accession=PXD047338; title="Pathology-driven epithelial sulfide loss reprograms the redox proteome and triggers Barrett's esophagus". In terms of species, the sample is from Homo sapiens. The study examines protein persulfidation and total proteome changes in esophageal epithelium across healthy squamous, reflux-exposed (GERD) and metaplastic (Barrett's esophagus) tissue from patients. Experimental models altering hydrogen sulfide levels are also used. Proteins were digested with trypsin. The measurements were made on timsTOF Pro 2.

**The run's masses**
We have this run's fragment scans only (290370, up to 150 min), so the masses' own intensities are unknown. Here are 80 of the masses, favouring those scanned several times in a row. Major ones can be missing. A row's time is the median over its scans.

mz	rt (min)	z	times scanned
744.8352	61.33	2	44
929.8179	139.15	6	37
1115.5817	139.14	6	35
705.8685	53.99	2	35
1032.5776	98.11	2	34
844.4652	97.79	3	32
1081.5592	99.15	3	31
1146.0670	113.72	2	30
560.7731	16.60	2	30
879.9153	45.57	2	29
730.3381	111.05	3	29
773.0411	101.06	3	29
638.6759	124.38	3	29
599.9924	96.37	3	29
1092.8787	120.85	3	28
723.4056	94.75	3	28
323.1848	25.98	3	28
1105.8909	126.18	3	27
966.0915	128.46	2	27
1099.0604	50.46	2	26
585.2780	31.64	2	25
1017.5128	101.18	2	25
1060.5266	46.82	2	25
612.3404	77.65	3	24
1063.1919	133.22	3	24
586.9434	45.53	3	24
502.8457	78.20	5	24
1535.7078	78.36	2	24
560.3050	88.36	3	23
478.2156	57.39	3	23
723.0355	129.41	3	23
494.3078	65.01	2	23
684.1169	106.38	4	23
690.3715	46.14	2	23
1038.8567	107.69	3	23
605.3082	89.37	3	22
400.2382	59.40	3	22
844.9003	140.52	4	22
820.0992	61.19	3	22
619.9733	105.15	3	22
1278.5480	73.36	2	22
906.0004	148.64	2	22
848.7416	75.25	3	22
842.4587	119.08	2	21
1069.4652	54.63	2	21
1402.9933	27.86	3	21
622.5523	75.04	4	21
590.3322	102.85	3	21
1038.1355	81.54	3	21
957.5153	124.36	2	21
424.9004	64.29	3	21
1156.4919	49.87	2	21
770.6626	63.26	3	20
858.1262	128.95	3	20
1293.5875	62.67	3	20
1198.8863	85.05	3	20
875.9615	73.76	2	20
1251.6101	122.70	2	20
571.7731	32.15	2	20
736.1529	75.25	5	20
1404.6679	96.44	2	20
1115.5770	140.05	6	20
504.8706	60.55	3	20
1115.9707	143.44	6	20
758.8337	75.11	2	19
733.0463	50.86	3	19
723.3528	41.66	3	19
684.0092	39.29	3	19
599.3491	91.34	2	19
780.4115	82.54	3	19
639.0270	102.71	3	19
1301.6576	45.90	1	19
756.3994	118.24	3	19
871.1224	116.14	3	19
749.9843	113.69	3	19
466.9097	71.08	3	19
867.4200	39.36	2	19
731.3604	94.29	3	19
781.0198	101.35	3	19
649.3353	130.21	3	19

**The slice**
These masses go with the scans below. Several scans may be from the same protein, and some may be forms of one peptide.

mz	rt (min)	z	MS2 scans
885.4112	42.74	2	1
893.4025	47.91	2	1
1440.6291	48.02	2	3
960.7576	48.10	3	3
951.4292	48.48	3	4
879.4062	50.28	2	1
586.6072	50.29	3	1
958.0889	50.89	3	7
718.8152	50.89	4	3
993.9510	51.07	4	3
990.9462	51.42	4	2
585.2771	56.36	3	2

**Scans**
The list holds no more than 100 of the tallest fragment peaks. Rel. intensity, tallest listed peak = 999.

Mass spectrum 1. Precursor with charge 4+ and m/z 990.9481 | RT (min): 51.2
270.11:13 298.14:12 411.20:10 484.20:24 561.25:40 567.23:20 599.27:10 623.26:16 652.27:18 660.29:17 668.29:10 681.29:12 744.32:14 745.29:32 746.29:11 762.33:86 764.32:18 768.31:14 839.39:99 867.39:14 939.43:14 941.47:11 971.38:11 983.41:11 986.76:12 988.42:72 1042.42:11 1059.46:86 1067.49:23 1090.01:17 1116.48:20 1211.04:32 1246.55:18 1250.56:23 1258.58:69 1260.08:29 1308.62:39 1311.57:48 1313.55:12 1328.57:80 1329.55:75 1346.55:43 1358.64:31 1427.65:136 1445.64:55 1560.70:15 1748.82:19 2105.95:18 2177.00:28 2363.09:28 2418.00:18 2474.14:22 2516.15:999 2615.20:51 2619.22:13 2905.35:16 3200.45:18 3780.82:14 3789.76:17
Call: WM(ox)QVSNPEAGETVPGGQAQTGASTESGRQEW(kyn)SSTHPR [very low]; or W(ox)MQVSNPEAGETVPGGQAQTGASTESGRQEW(kyn)SSTHPR [very low]
Localization is not certain.
Protein: Cornulin (CRNN, Q9UBG3), if the peptide is right
Marked peaks (best match): 1560.70: y13; 1748.82: y15; 2105.95: y19; 2177.00: y20; 2516.15: y24; 1258.58: y24++; 839.39: y24+++; 2615.20: y25; 1358.64: y26++; 561.25: b4; 762.33: b6; 988.42: b8; 1059.46: b9; 1116.48: b10; 1346.55: b12; 1445.64: b13; 744.32: b6-H2O; 745.29: b6-NH3; 971.38: b8-NH3; 1042.42: b9-NH3; 1328.57: b12-H2O; 1329.55: b12-NH3; 1427.65: b13-H2O; 298.14: internal PEA; 411.20: internal PGGQA; 484.20: internal PEAGE

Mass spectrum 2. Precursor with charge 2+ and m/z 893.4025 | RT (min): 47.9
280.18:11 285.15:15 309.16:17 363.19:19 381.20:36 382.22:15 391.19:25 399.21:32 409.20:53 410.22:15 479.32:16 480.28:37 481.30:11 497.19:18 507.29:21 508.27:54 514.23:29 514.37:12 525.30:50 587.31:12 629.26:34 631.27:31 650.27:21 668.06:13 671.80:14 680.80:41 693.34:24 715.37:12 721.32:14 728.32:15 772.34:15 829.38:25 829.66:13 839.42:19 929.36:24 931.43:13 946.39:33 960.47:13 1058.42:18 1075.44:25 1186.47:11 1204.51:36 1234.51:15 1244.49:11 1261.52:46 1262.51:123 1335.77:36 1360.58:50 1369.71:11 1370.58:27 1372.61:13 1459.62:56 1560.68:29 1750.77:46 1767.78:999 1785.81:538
Call: QPTVVGEEW(diox)VDDHSR [high]
Protein: Cornulin (CRNN, Q9UBG3)
Marked peaks: 399.21: y3; 514.23: y4; 629.26: y5; 946.39: y7; 1075.44: y8; 1261.52: y10; 631.27: y10++; 1360.58: y11; 680.80: y11++; 1459.62: y12; 1560.68: y13; 829.38: y14++; 525.30: b5; 381.20: y3-H2O; 929.36: y7-NH3; 1058.42: y8-NH3; 1186.47: y9-H2O; 1244.49: y10-NH3; 671.80: y11-H2O++; 721.32: y12-H2O++; 772.34: y13-NH3++; 409.20: b4-NH3; 507.29: b5-H2O; 508.27: b5-NH3; 1370.58: b12-NH3; 1785.81: precursor

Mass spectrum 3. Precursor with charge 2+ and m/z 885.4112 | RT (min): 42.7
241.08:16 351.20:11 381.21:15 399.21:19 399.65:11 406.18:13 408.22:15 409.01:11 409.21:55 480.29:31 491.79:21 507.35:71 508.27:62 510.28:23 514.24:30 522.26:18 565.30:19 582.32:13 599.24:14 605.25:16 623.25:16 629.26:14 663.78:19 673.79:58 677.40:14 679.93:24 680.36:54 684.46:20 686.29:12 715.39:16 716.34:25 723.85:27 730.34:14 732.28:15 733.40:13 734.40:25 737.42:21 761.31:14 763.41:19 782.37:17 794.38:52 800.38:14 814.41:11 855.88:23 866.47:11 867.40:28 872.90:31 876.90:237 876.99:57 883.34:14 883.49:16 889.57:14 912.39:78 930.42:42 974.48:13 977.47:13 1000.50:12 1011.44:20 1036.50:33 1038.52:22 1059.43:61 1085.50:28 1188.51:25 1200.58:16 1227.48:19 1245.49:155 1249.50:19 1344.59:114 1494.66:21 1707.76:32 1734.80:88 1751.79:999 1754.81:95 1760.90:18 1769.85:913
Compared with scan 2, the neutral mass is about 15.98 Da lighter. Recurring here: scan 2's y3, y4 and y5. Moved by the same mass: scan 2's y7 to 930.42, y11 to 1344.59.
Call: QPTVVGEEW(ox)VDDHSR [moderate]
Protein: Cornulin (CRNN, Q9UBG3), if the peptide is right
Marked peaks: 399.21: y3; 514.24: y4; 629.26: y5; 930.42: y7; 1059.43: y8; 1188.51: y9; 1245.49: y10; 623.25: y10++; 1344.59: y11; 582.32: b6; 912.39: y7-H2O; 1227.48: y10-H2O; 663.78: y11-H2O++; 408.22: b4-H2O; 409.21: b4-NH3; 508.27: b5-NH3; 565.30: b6-NH3; 876.90: precursor-NH3++

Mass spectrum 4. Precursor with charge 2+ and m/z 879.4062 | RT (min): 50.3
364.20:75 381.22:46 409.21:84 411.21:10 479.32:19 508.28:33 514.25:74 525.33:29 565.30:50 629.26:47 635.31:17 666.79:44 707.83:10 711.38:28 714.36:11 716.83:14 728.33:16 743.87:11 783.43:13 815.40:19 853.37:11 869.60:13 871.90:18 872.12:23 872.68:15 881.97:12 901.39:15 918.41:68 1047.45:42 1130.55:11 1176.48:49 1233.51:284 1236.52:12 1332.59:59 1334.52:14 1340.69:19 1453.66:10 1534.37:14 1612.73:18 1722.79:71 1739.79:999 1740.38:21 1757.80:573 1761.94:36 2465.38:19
Compared with scan 2, the neutral mass is about 27.99 Da lighter. Shared peaks include that scan's y5. Moved by the same mass, divided by the ion's charge: scan 2's y7 to 918.41, y8 to 1047.45, y10 to 1233.51, y11 to 1332.59, y11++ to 666.79.
Call: QPTVVGEEW(kyn)VDDHSR [high]
Protein: Cornulin (CRNN, Q9UBG3)
Marked peaks: 629.26: y5; 728.33: y6; 918.41: y7; 1047.45: y8; 1176.48: y9; 1233.51: y10; 1332.59: y11; 666.79: y11++; 711.38: b7; 901.39: y7-NH3; 707.83: y12-NH3++; 1612.73: y14-NH3; 409.21: b4-NH3; 508.28: b5-NH3; 565.30: b6-NH3; 1757.80: precursor

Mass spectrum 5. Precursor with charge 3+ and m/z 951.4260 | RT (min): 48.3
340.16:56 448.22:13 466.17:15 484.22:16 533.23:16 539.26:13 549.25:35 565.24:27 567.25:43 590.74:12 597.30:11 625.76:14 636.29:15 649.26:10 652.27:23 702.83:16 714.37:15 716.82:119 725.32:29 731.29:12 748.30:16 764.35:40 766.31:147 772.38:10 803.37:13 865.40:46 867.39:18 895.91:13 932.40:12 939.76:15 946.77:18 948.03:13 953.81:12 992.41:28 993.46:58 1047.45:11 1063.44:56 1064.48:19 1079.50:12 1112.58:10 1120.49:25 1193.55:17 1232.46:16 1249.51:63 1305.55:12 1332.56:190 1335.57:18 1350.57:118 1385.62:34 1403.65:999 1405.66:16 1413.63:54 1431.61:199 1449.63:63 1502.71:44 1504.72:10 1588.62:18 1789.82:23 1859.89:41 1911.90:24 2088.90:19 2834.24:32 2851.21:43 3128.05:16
Call: W(kyn)M(ox)QVSNPEAGETVPGGQAQTGASTESGR [high]
Protein: Cornulin (CRNN, Q9UBG3)
Marked peaks: 448.22: y4; 636.29: y6; 764.35: y8; 865.40: y9; 993.46: y10; 1064.48: y11; 1403.65: y15; 1502.71: y16; 1789.82: y19; 466.17: b3; 565.24: b4; 652.27: b5; 766.31: b6; 992.41: b8; 1063.44: b9; 1120.49: b10; 1249.51: b11; 1350.57: b12; 1449.63: b13; 2088.90: b20; 1047.45: y11-NH3; 1385.62: y15-H2O; 748.30: b6-H2O; 1332.56: b12-H2O; 1431.61: b13-H2O; 539.26: internal PGGQAQ

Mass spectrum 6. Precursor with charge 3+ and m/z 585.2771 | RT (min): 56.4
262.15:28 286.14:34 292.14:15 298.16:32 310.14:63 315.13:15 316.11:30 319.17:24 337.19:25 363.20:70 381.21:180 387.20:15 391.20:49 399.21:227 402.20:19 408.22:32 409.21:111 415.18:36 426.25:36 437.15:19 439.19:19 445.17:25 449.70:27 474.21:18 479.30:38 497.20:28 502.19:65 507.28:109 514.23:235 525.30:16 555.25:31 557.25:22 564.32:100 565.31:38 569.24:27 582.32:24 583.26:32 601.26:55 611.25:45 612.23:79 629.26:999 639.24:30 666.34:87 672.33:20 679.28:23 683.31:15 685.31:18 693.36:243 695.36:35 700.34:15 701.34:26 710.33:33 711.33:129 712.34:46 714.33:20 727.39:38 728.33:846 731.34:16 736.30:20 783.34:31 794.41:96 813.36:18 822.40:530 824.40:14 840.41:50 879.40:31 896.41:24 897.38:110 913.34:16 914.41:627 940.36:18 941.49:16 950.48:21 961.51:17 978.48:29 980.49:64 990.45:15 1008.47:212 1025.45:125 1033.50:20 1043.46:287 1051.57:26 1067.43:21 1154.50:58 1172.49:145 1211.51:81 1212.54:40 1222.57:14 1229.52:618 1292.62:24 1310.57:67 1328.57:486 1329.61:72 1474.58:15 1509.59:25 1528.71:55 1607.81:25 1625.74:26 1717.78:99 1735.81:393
Against scan 4, this peptide measures about 3.99 Da lighter. The peaks in common include scan 4's y5 and y6. Moved by the same mass: scan 4's y7 to 914.41, y8 to 1043.46, y9 to 1172.49, y10 to 1229.52, y11 to 1328.57.
Call: QPTVVGEEWVDDHSR [very high]
Protein: Cornulin (CRNN, Q9UBG3)
Marked peaks: 262.15: y2; 399.21: y3; 514.23: y4; 629.26: y5; 315.13: y5++; 728.33: y6; 914.41: y7; 1043.46: y8; 1172.49: y9; 1229.52: y10; 1328.57: y11; 714.33: y12++; 1528.71: y13; 1625.74: y14; 525.30: b5; 582.32: b6; 840.41: b8; 497.20: y4-NH3; 611.25: y5-H2O; 612.23: y5-NH3; 710.33: y6-H2O; 896.41: y7-H2O; 897.38: y7-NH3; 1025.45: y8-H2O; 1154.50: y9-H2O; 1211.51: y10-H2O; 1310.57: y11-H2O; 310.14: b3-NH3; 408.22: b4-H2O; 409.21: b4-NH3; 564.32: b6-H2O; 565.31: b6-NH3; 693.36: b7-H2O; 822.40: b8-H2O; 1008.47: b9-H2O; 1222.57: b11-H2O; 316.11: internal GEE; 415.18: internal VGEE; 502.19: internal GEEW

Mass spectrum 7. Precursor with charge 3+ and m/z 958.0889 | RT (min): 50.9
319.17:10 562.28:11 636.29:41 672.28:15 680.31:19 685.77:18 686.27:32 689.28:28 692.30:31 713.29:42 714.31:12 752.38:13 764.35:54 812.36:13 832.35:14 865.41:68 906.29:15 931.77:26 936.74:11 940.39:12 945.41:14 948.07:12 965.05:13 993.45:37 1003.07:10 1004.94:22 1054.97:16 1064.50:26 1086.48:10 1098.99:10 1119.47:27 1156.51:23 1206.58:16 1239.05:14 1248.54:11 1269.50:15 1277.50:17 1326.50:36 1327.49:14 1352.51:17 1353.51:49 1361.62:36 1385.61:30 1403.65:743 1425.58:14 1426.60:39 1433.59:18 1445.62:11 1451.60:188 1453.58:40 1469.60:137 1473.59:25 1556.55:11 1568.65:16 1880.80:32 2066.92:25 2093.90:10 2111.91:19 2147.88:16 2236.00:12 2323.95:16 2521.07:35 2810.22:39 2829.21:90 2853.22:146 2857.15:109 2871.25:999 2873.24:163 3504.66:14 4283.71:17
Call: WM(ox)QVSNPEAGETVPGGQAQTGASTESGR + an aluminium ion in place of three protons (+23.958 Da) (site open) [very low]; or W(ox)MQVSNPEAGETVPGGQAQTGASTESGR + an aluminium ion in place of three protons (+23.958 Da) (site open) [very low]
Localization is not certain.
Protein: Cornulin (CRNN, Q9UBG3), if the peptide is right
Marked peaks (best match): 319.17: y3; 636.29: y6; 764.35: y8; 865.41: y9; 993.45: y10; 1064.50: y11; 1403.65: y15; 1156.51: y24++; 1269.50: b11; 1469.60: b13; 2323.95: b23; 2093.90: y22-NH3; 2521.07: y26-H2O; 1352.51: b12-H2O; 1353.51: b12-NH3; 1451.60: b13-H2O; 2147.88: b21-H2O

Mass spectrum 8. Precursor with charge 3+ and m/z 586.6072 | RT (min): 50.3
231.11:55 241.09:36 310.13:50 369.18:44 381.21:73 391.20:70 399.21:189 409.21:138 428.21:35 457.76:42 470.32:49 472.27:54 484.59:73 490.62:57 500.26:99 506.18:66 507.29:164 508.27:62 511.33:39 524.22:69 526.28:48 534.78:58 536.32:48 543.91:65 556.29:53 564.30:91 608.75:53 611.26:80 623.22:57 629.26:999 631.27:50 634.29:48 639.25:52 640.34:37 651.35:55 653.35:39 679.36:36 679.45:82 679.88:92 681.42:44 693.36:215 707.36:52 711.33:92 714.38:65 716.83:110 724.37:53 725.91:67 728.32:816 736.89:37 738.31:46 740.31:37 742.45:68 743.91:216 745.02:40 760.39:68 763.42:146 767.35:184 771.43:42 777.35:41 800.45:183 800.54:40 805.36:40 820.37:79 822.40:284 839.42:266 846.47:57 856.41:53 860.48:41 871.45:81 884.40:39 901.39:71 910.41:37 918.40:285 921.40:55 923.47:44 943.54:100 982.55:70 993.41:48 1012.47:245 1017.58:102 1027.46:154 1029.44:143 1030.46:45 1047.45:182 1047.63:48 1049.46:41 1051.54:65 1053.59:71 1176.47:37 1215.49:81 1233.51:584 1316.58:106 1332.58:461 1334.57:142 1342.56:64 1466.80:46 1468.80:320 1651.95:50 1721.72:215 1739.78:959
The same neutral mass as scan 4, in a different charge state and at about the same time. Shared peaks include that scan's y5, y6, y7, y8, y9, y10 and y11.
Call: QPTVVGEEW(kyn)VDDHSR [high]
Protein: Cornulin (CRNN, Q9UBG3)
Marked peaks: 399.21: y3; 629.26: y5; 728.32: y6; 918.40: y7; 1047.45: y8; 524.22: y8++; 1176.47: y9; 1233.51: y10; 1332.58: y11; 543.91: y14+++; 1030.46: b9; 611.26: y5-H2O; 901.39: y7-NH3; 1029.44: y8-H2O; 1215.49: y10-H2O; 608.75: y10-NH3++; 310.13: b3-NH3; 409.21: b4-NH3; 507.29: b5-H2O; 508.27: b5-NH3; 564.30: b6-H2O; 693.36: b7-H2O; 822.40: b8-H2O; 1012.47: b9-H2O; 1342.56: b12-NH3; 740.31: b13-NH3++; 506.18: internal GEEW(kyn)

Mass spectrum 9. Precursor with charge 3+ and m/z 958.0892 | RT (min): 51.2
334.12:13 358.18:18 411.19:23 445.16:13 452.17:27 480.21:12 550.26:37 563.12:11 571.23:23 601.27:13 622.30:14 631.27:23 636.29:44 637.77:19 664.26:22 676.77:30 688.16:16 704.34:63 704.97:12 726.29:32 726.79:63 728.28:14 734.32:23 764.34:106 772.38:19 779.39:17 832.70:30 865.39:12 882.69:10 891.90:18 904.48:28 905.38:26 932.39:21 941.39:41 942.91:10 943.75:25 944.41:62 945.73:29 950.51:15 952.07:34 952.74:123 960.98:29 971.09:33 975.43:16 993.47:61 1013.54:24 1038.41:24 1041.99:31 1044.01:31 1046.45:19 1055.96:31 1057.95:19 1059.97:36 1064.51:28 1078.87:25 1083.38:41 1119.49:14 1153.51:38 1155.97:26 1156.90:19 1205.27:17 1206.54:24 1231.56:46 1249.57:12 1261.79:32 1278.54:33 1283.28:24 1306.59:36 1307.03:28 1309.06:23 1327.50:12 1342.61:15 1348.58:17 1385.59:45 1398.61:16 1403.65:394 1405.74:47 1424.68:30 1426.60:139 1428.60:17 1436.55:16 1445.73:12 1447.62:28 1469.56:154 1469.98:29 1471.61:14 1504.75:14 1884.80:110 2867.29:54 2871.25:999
Call: WM(ox)QVSNPEAGETVPGGQAQTGASTESGR with an aluminium ion in place of three protons (+23.958 Da) (unlocalised) [very low]; or W(ox)MQVSNPEAGETVPGGQAQTGASTESGR and an aluminium ion in place of three protons (+23.958 Da), position not fixed by the fragments [very low]
Localization is not certain.
Protein: Cornulin (CRNN, Q9UBG3), if the peptide is right
Marked peaks (best match): 636.29: y6; 764.34: y8; 865.39: y9; 993.47: y10; 1064.51: y11; 1249.57: y13; 1306.59: y14; 1403.65: y15; 1884.80: y20; 942.91: y20++; 1055.96: y22++; 334.12: b2; 1469.56: b13; 975.43: y10-H2O; 1231.56: y13-H2O; 445.16: b3-NH3; 952.07: precursor-H2O+++; 411.19: internal PGGQA

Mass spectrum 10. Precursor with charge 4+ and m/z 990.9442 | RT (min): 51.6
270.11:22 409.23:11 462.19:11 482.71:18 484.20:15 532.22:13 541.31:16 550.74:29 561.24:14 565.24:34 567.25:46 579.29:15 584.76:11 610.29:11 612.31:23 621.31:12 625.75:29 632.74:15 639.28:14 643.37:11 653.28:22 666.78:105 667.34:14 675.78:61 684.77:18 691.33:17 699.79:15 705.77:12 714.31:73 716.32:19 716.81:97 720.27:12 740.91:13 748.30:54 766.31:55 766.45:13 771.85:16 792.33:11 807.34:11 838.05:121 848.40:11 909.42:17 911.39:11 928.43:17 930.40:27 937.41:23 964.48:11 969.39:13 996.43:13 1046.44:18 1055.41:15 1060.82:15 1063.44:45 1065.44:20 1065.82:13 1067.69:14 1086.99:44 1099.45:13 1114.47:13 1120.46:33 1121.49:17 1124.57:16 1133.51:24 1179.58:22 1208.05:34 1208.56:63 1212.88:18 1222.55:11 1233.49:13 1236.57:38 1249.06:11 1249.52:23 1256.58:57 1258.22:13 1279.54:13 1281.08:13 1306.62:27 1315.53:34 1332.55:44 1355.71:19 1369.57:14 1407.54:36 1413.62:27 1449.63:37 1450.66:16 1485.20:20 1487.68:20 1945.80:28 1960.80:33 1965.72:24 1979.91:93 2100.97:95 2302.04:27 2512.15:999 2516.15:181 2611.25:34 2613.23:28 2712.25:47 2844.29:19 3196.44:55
Call: W(kyn)M(ox)QVSNPEAGETVPGGQAQTGASTESGRQEWSSTHPR [very low]
Protein: Cornulin (CRNN, Q9UBG3), if the peptide is right
Marked peaks: 409.23: y3; 1086.99: y20++; 1208.05: y23++; 2512.15: y24; 1256.58: y24++; 838.05: y24+++; 2611.25: y25; 2712.25: y26; 1485.20: y29++; 1065.82: y31+++; 1208.56: y35+++; 565.24: b4; 766.31: b6; 1063.44: b9; 1120.46: b10; 1249.52: b11; 1449.63: b13; 579.29: y5-H2O; 928.43: y17-NH3++; 748.30: b6-H2O; 1332.55: b12-H2O; 462.19: internal WSST; 484.20: internal PEAGE

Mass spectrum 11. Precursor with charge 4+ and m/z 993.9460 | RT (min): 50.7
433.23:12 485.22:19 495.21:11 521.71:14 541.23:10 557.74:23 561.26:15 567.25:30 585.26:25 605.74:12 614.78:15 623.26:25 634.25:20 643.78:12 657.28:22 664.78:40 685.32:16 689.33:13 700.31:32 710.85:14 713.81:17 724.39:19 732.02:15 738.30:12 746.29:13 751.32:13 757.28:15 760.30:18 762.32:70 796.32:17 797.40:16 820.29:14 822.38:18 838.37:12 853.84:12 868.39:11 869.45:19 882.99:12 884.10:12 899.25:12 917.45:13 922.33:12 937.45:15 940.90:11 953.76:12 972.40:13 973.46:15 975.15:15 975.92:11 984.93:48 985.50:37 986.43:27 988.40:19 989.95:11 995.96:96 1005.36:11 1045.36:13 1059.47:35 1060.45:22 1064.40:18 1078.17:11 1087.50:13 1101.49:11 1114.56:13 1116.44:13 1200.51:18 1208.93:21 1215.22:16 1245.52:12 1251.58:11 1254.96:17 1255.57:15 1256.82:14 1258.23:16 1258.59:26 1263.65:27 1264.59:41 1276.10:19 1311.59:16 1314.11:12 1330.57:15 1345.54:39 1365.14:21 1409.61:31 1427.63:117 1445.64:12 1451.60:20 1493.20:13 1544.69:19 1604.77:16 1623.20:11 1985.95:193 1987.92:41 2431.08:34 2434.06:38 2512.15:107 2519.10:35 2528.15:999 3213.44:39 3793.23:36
Call: WM(ox)QVSNPEAGETVP(ox)GGQAQTGASTESGRQEWSSTHPR [very low]; or W(ox)MQVSNPEAGETVP(ox)GGQAQTGASTESGRQEWSSTHPR [very low]; or WM(ox)QVSNPEAGETVPGGQAQTGASTESGRQEW(ox)SSTHPR [very low]
Localization is not certain.
Protein: Cornulin (CRNN, Q9UBG3), if the peptide is right
Marked peaks (best match): 2528.15: y24; 1264.59: y24++; 1314.11: y25++; 1493.20: y29++; 561.26: b4; 762.32: b6; 988.40: b8; 1059.47: b9; 1245.52: b11; 1445.64: b13; 1255.57: y24-H2O++; 1427.63: b13-H2O; 585.26: internal PEAGET

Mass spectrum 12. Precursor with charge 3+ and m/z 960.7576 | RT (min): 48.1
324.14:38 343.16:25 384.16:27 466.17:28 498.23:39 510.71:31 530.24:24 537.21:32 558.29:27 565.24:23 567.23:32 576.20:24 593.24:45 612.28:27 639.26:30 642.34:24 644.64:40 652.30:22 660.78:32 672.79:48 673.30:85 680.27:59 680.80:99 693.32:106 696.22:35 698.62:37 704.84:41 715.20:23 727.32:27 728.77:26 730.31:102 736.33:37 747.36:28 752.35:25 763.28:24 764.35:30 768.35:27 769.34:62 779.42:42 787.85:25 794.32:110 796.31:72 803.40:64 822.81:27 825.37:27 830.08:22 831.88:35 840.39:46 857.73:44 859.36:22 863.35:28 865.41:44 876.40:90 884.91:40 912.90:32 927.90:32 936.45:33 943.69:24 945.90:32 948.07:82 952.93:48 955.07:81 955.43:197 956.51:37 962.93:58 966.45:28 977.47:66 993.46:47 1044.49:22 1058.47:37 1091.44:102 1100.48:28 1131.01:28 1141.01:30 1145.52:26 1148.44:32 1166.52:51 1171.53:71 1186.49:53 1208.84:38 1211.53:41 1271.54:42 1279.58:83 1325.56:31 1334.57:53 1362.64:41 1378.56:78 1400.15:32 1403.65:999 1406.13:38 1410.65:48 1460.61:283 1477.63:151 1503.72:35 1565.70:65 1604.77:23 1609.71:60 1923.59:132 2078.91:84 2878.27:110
Call: W(diox)M(ox)QVSNPEAGETVPGGQAQTGASTESGR [low]
Protein: Cornulin (CRNN, Q9UBG3), if the peptide is right
Marked peaks: 764.35: y8; 865.41: y9; 993.46: y10; 1403.65: y15; 593.24: b4; 680.27: b5; 794.32: b6; 1091.44: b9; 1378.56: b12; 1477.63: b13; 693.32: y15-H2O++; 730.31: b6-CH4SO; 1460.61: b13-NH3; 565.24: a4; 955.07: precursor-NH3+++

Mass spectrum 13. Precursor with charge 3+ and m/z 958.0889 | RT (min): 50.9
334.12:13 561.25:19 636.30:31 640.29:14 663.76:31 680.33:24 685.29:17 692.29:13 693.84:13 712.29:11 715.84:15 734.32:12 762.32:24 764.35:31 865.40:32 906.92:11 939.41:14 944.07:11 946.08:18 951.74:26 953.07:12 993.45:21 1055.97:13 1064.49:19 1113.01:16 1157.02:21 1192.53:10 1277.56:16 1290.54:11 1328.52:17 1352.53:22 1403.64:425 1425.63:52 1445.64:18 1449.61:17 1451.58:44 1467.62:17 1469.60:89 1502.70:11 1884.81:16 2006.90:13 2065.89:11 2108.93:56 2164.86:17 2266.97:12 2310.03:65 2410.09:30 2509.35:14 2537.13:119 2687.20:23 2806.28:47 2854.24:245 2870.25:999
Call: WM(ox)QVSNPEAGETVPGGQAQTGASTESGR plus an aluminium ion in place of three protons (+23.958 Da), site not determined [very low]; or W(ox)MQVSNPEAGETVPGGQAQTGASTESGR with an aluminium ion in place of three protons (+23.958 Da) (unlocalised) [very low]
Localization is not certain.
Protein: Cornulin (CRNN, Q9UBG3), if the peptide is right
Marked peaks (best match): 636.30: y6; 764.35: y8; 865.40: y9; 993.45: y10; 1064.49: y11; 1403.64: y15; 1502.70: y16; 1884.81: y20; 1055.97: y22++; 334.12: b2; 561.25: b4; 762.32: b6; 1469.60: b13; 2108.93: b20; 1352.53: b12-H2O; 1451.58: b13-H2O

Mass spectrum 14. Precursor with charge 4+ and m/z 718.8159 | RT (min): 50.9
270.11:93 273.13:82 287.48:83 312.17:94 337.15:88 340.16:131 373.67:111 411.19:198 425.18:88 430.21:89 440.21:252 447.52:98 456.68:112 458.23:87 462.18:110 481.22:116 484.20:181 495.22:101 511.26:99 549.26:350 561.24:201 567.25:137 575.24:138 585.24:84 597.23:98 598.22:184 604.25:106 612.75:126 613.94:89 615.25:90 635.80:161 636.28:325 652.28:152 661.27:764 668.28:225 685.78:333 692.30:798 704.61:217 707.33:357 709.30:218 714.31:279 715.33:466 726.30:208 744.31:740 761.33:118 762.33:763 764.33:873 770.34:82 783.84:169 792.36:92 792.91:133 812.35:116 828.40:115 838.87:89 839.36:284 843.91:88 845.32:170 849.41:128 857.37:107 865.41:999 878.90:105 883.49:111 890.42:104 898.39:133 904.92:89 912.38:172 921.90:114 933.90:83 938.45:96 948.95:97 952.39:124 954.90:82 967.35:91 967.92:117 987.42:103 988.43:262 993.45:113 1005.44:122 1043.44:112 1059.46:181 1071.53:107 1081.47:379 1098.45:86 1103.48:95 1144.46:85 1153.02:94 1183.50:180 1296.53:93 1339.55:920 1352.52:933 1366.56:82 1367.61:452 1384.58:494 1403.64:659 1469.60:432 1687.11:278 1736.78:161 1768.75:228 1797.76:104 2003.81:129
Call: WM(ox)QVSNPEAGETVPGGQAQTGASTESGR + an aluminium ion in place of three protons (+23.958 Da) (site open) [very low]; or W(ox)MQVSNPEAGETVPGGQAQTGASTESGR with an aluminium ion in place of three protons (+23.958 Da); the site is not settled [very low]
Localization is not certain.
Protein: Cornulin (CRNN, Q9UBG3), if the peptide is right
Marked peaks (best match): 549.26: y5; 707.33: y7; 865.41: y9; 993.45: y10; 1403.64: y15; 878.90: y18++; 462.18: b3; 561.24: b4; 762.33: b6; 988.43: b8; 1059.46: b9; 1469.60: b13; 430.21: y4-H2O; 898.39: y19-H2O++; 933.90: y20-H2O++; 744.31: b6-H2O; 1098.45: b10-H2O; 1352.52: b12-H2O; 714.31: precursor-H2O++++; 340.16: internal PGGQ

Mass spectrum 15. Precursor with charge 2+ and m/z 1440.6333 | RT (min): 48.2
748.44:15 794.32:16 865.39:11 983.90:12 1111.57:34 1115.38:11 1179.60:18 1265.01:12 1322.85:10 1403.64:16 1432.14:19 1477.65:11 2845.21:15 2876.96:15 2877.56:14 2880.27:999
Call: W(diox)M(ox)QVSNPEAGETVPGGQAQTGASTESGR [very low]
Protein: Cornulin (CRNN, Q9UBG3), if the peptide is right
Marked peaks: 865.39: y9; 1403.64: y15; 794.32: b6; 1477.65: b13; 1432.14: precursor-NH3++; 2880.27: precursor

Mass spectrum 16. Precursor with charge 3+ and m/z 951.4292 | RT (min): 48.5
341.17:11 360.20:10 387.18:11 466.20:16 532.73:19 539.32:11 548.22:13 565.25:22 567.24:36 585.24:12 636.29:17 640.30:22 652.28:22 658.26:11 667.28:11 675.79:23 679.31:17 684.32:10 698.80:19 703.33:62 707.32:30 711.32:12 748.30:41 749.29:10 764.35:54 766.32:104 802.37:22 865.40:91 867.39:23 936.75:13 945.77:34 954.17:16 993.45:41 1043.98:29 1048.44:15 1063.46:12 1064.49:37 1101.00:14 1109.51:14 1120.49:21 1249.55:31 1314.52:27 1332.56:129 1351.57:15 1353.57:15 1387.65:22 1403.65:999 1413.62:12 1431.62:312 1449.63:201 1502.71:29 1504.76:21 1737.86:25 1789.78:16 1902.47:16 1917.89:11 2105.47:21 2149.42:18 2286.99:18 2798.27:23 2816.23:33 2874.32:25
The same precursor as scan 5 and at about the same time. Shared peaks include that scan's b13, y6, y8, y9, y10, y11, y15 and y16.
Call: W(kyn)M(ox)QVSNPEAGETVPGGQAQTGASTESGR [high]
Protein: Cornulin (CRNN, Q9UBG3)
Marked peaks: 636.29: y6; 707.32: y7; 764.35: y8; 865.40: y9; 993.45: y10; 1064.49: y11; 1403.65: y15; 1502.71: y16; 802.37: y17++; 1043.98: y22++; 1101.00: y23++; 565.25: b4; 652.28: b5; 766.32: b6; 1063.46: b9; 1120.49: b10; 1449.63: b13; 548.22: b4-NH3; 748.30: b6-H2O; 749.29: b6-NH3; 1332.56: b12-H2O; 1431.62: b13-H2O; 2286.99: b23-NH3; 945.77: precursor-NH3+++

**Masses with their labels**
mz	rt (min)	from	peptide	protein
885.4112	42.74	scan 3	QPTVVGEEW(ox)VDDHSR (uncertain)	CRNN, if the peptide is right
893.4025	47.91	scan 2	QPTVVGEEW(diox)VDDHSR	CRNN
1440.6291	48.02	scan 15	W(diox)M(ox)QVSNPEAGETVPGGQAQTGASTESGR (only a guess)	CRNN, if the peptide is right
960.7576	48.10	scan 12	W(diox)M(ox)QVSNPEAGETVPGGQAQTGASTESGR (only a guess)	CRNN, if the peptide is right
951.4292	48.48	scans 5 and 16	W(kyn)M(ox)QVSNPEAGETVPGGQAQTGASTESGR	CRNN
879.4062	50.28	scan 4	QPTVVGEEW(kyn)VDDHSR	CRNN
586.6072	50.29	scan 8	QPTVVGEEW(kyn)VDDHSR	CRNN
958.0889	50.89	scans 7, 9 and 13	WM(ox)QVSNPEAGETVPGGQAQTGASTESGR plus an aluminium ion in place of three protons (+23.958 Da), site not determined (only a guess)	CRNN, if the peptide is right
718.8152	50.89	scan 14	WM(ox)QVSNPEAGETVPGGQAQTGASTESGR with an aluminium ion in place of three protons (+23.958 Da) (unlocalised) (only a guess)	CRNN, if the peptide is right
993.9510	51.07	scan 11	WM(ox)QVSNPEAGETVP(ox)GGQAQTGASTESGRQEWSSTHPR (only a guess)	CRNN, if the peptide is right
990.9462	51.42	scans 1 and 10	W(kyn)M(ox)QVSNPEAGETVPGGQAQTGASTESGRQEWSSTHPR (only a guess)	CRNN, if the peptide is right
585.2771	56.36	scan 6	QPTVVGEEWVDDHSR	CRNN

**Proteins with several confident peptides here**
- Scans 2, 4, 5, 6, 8 and 16: 2 peptides of Cornulin (CRNN, Q9UBG3). These scans cover residues 387-414 and 434-448 of its 495 residues. Scans 1, 3, 7, 9, 10, 11, 12, 13, 14 and 15 may belong here too.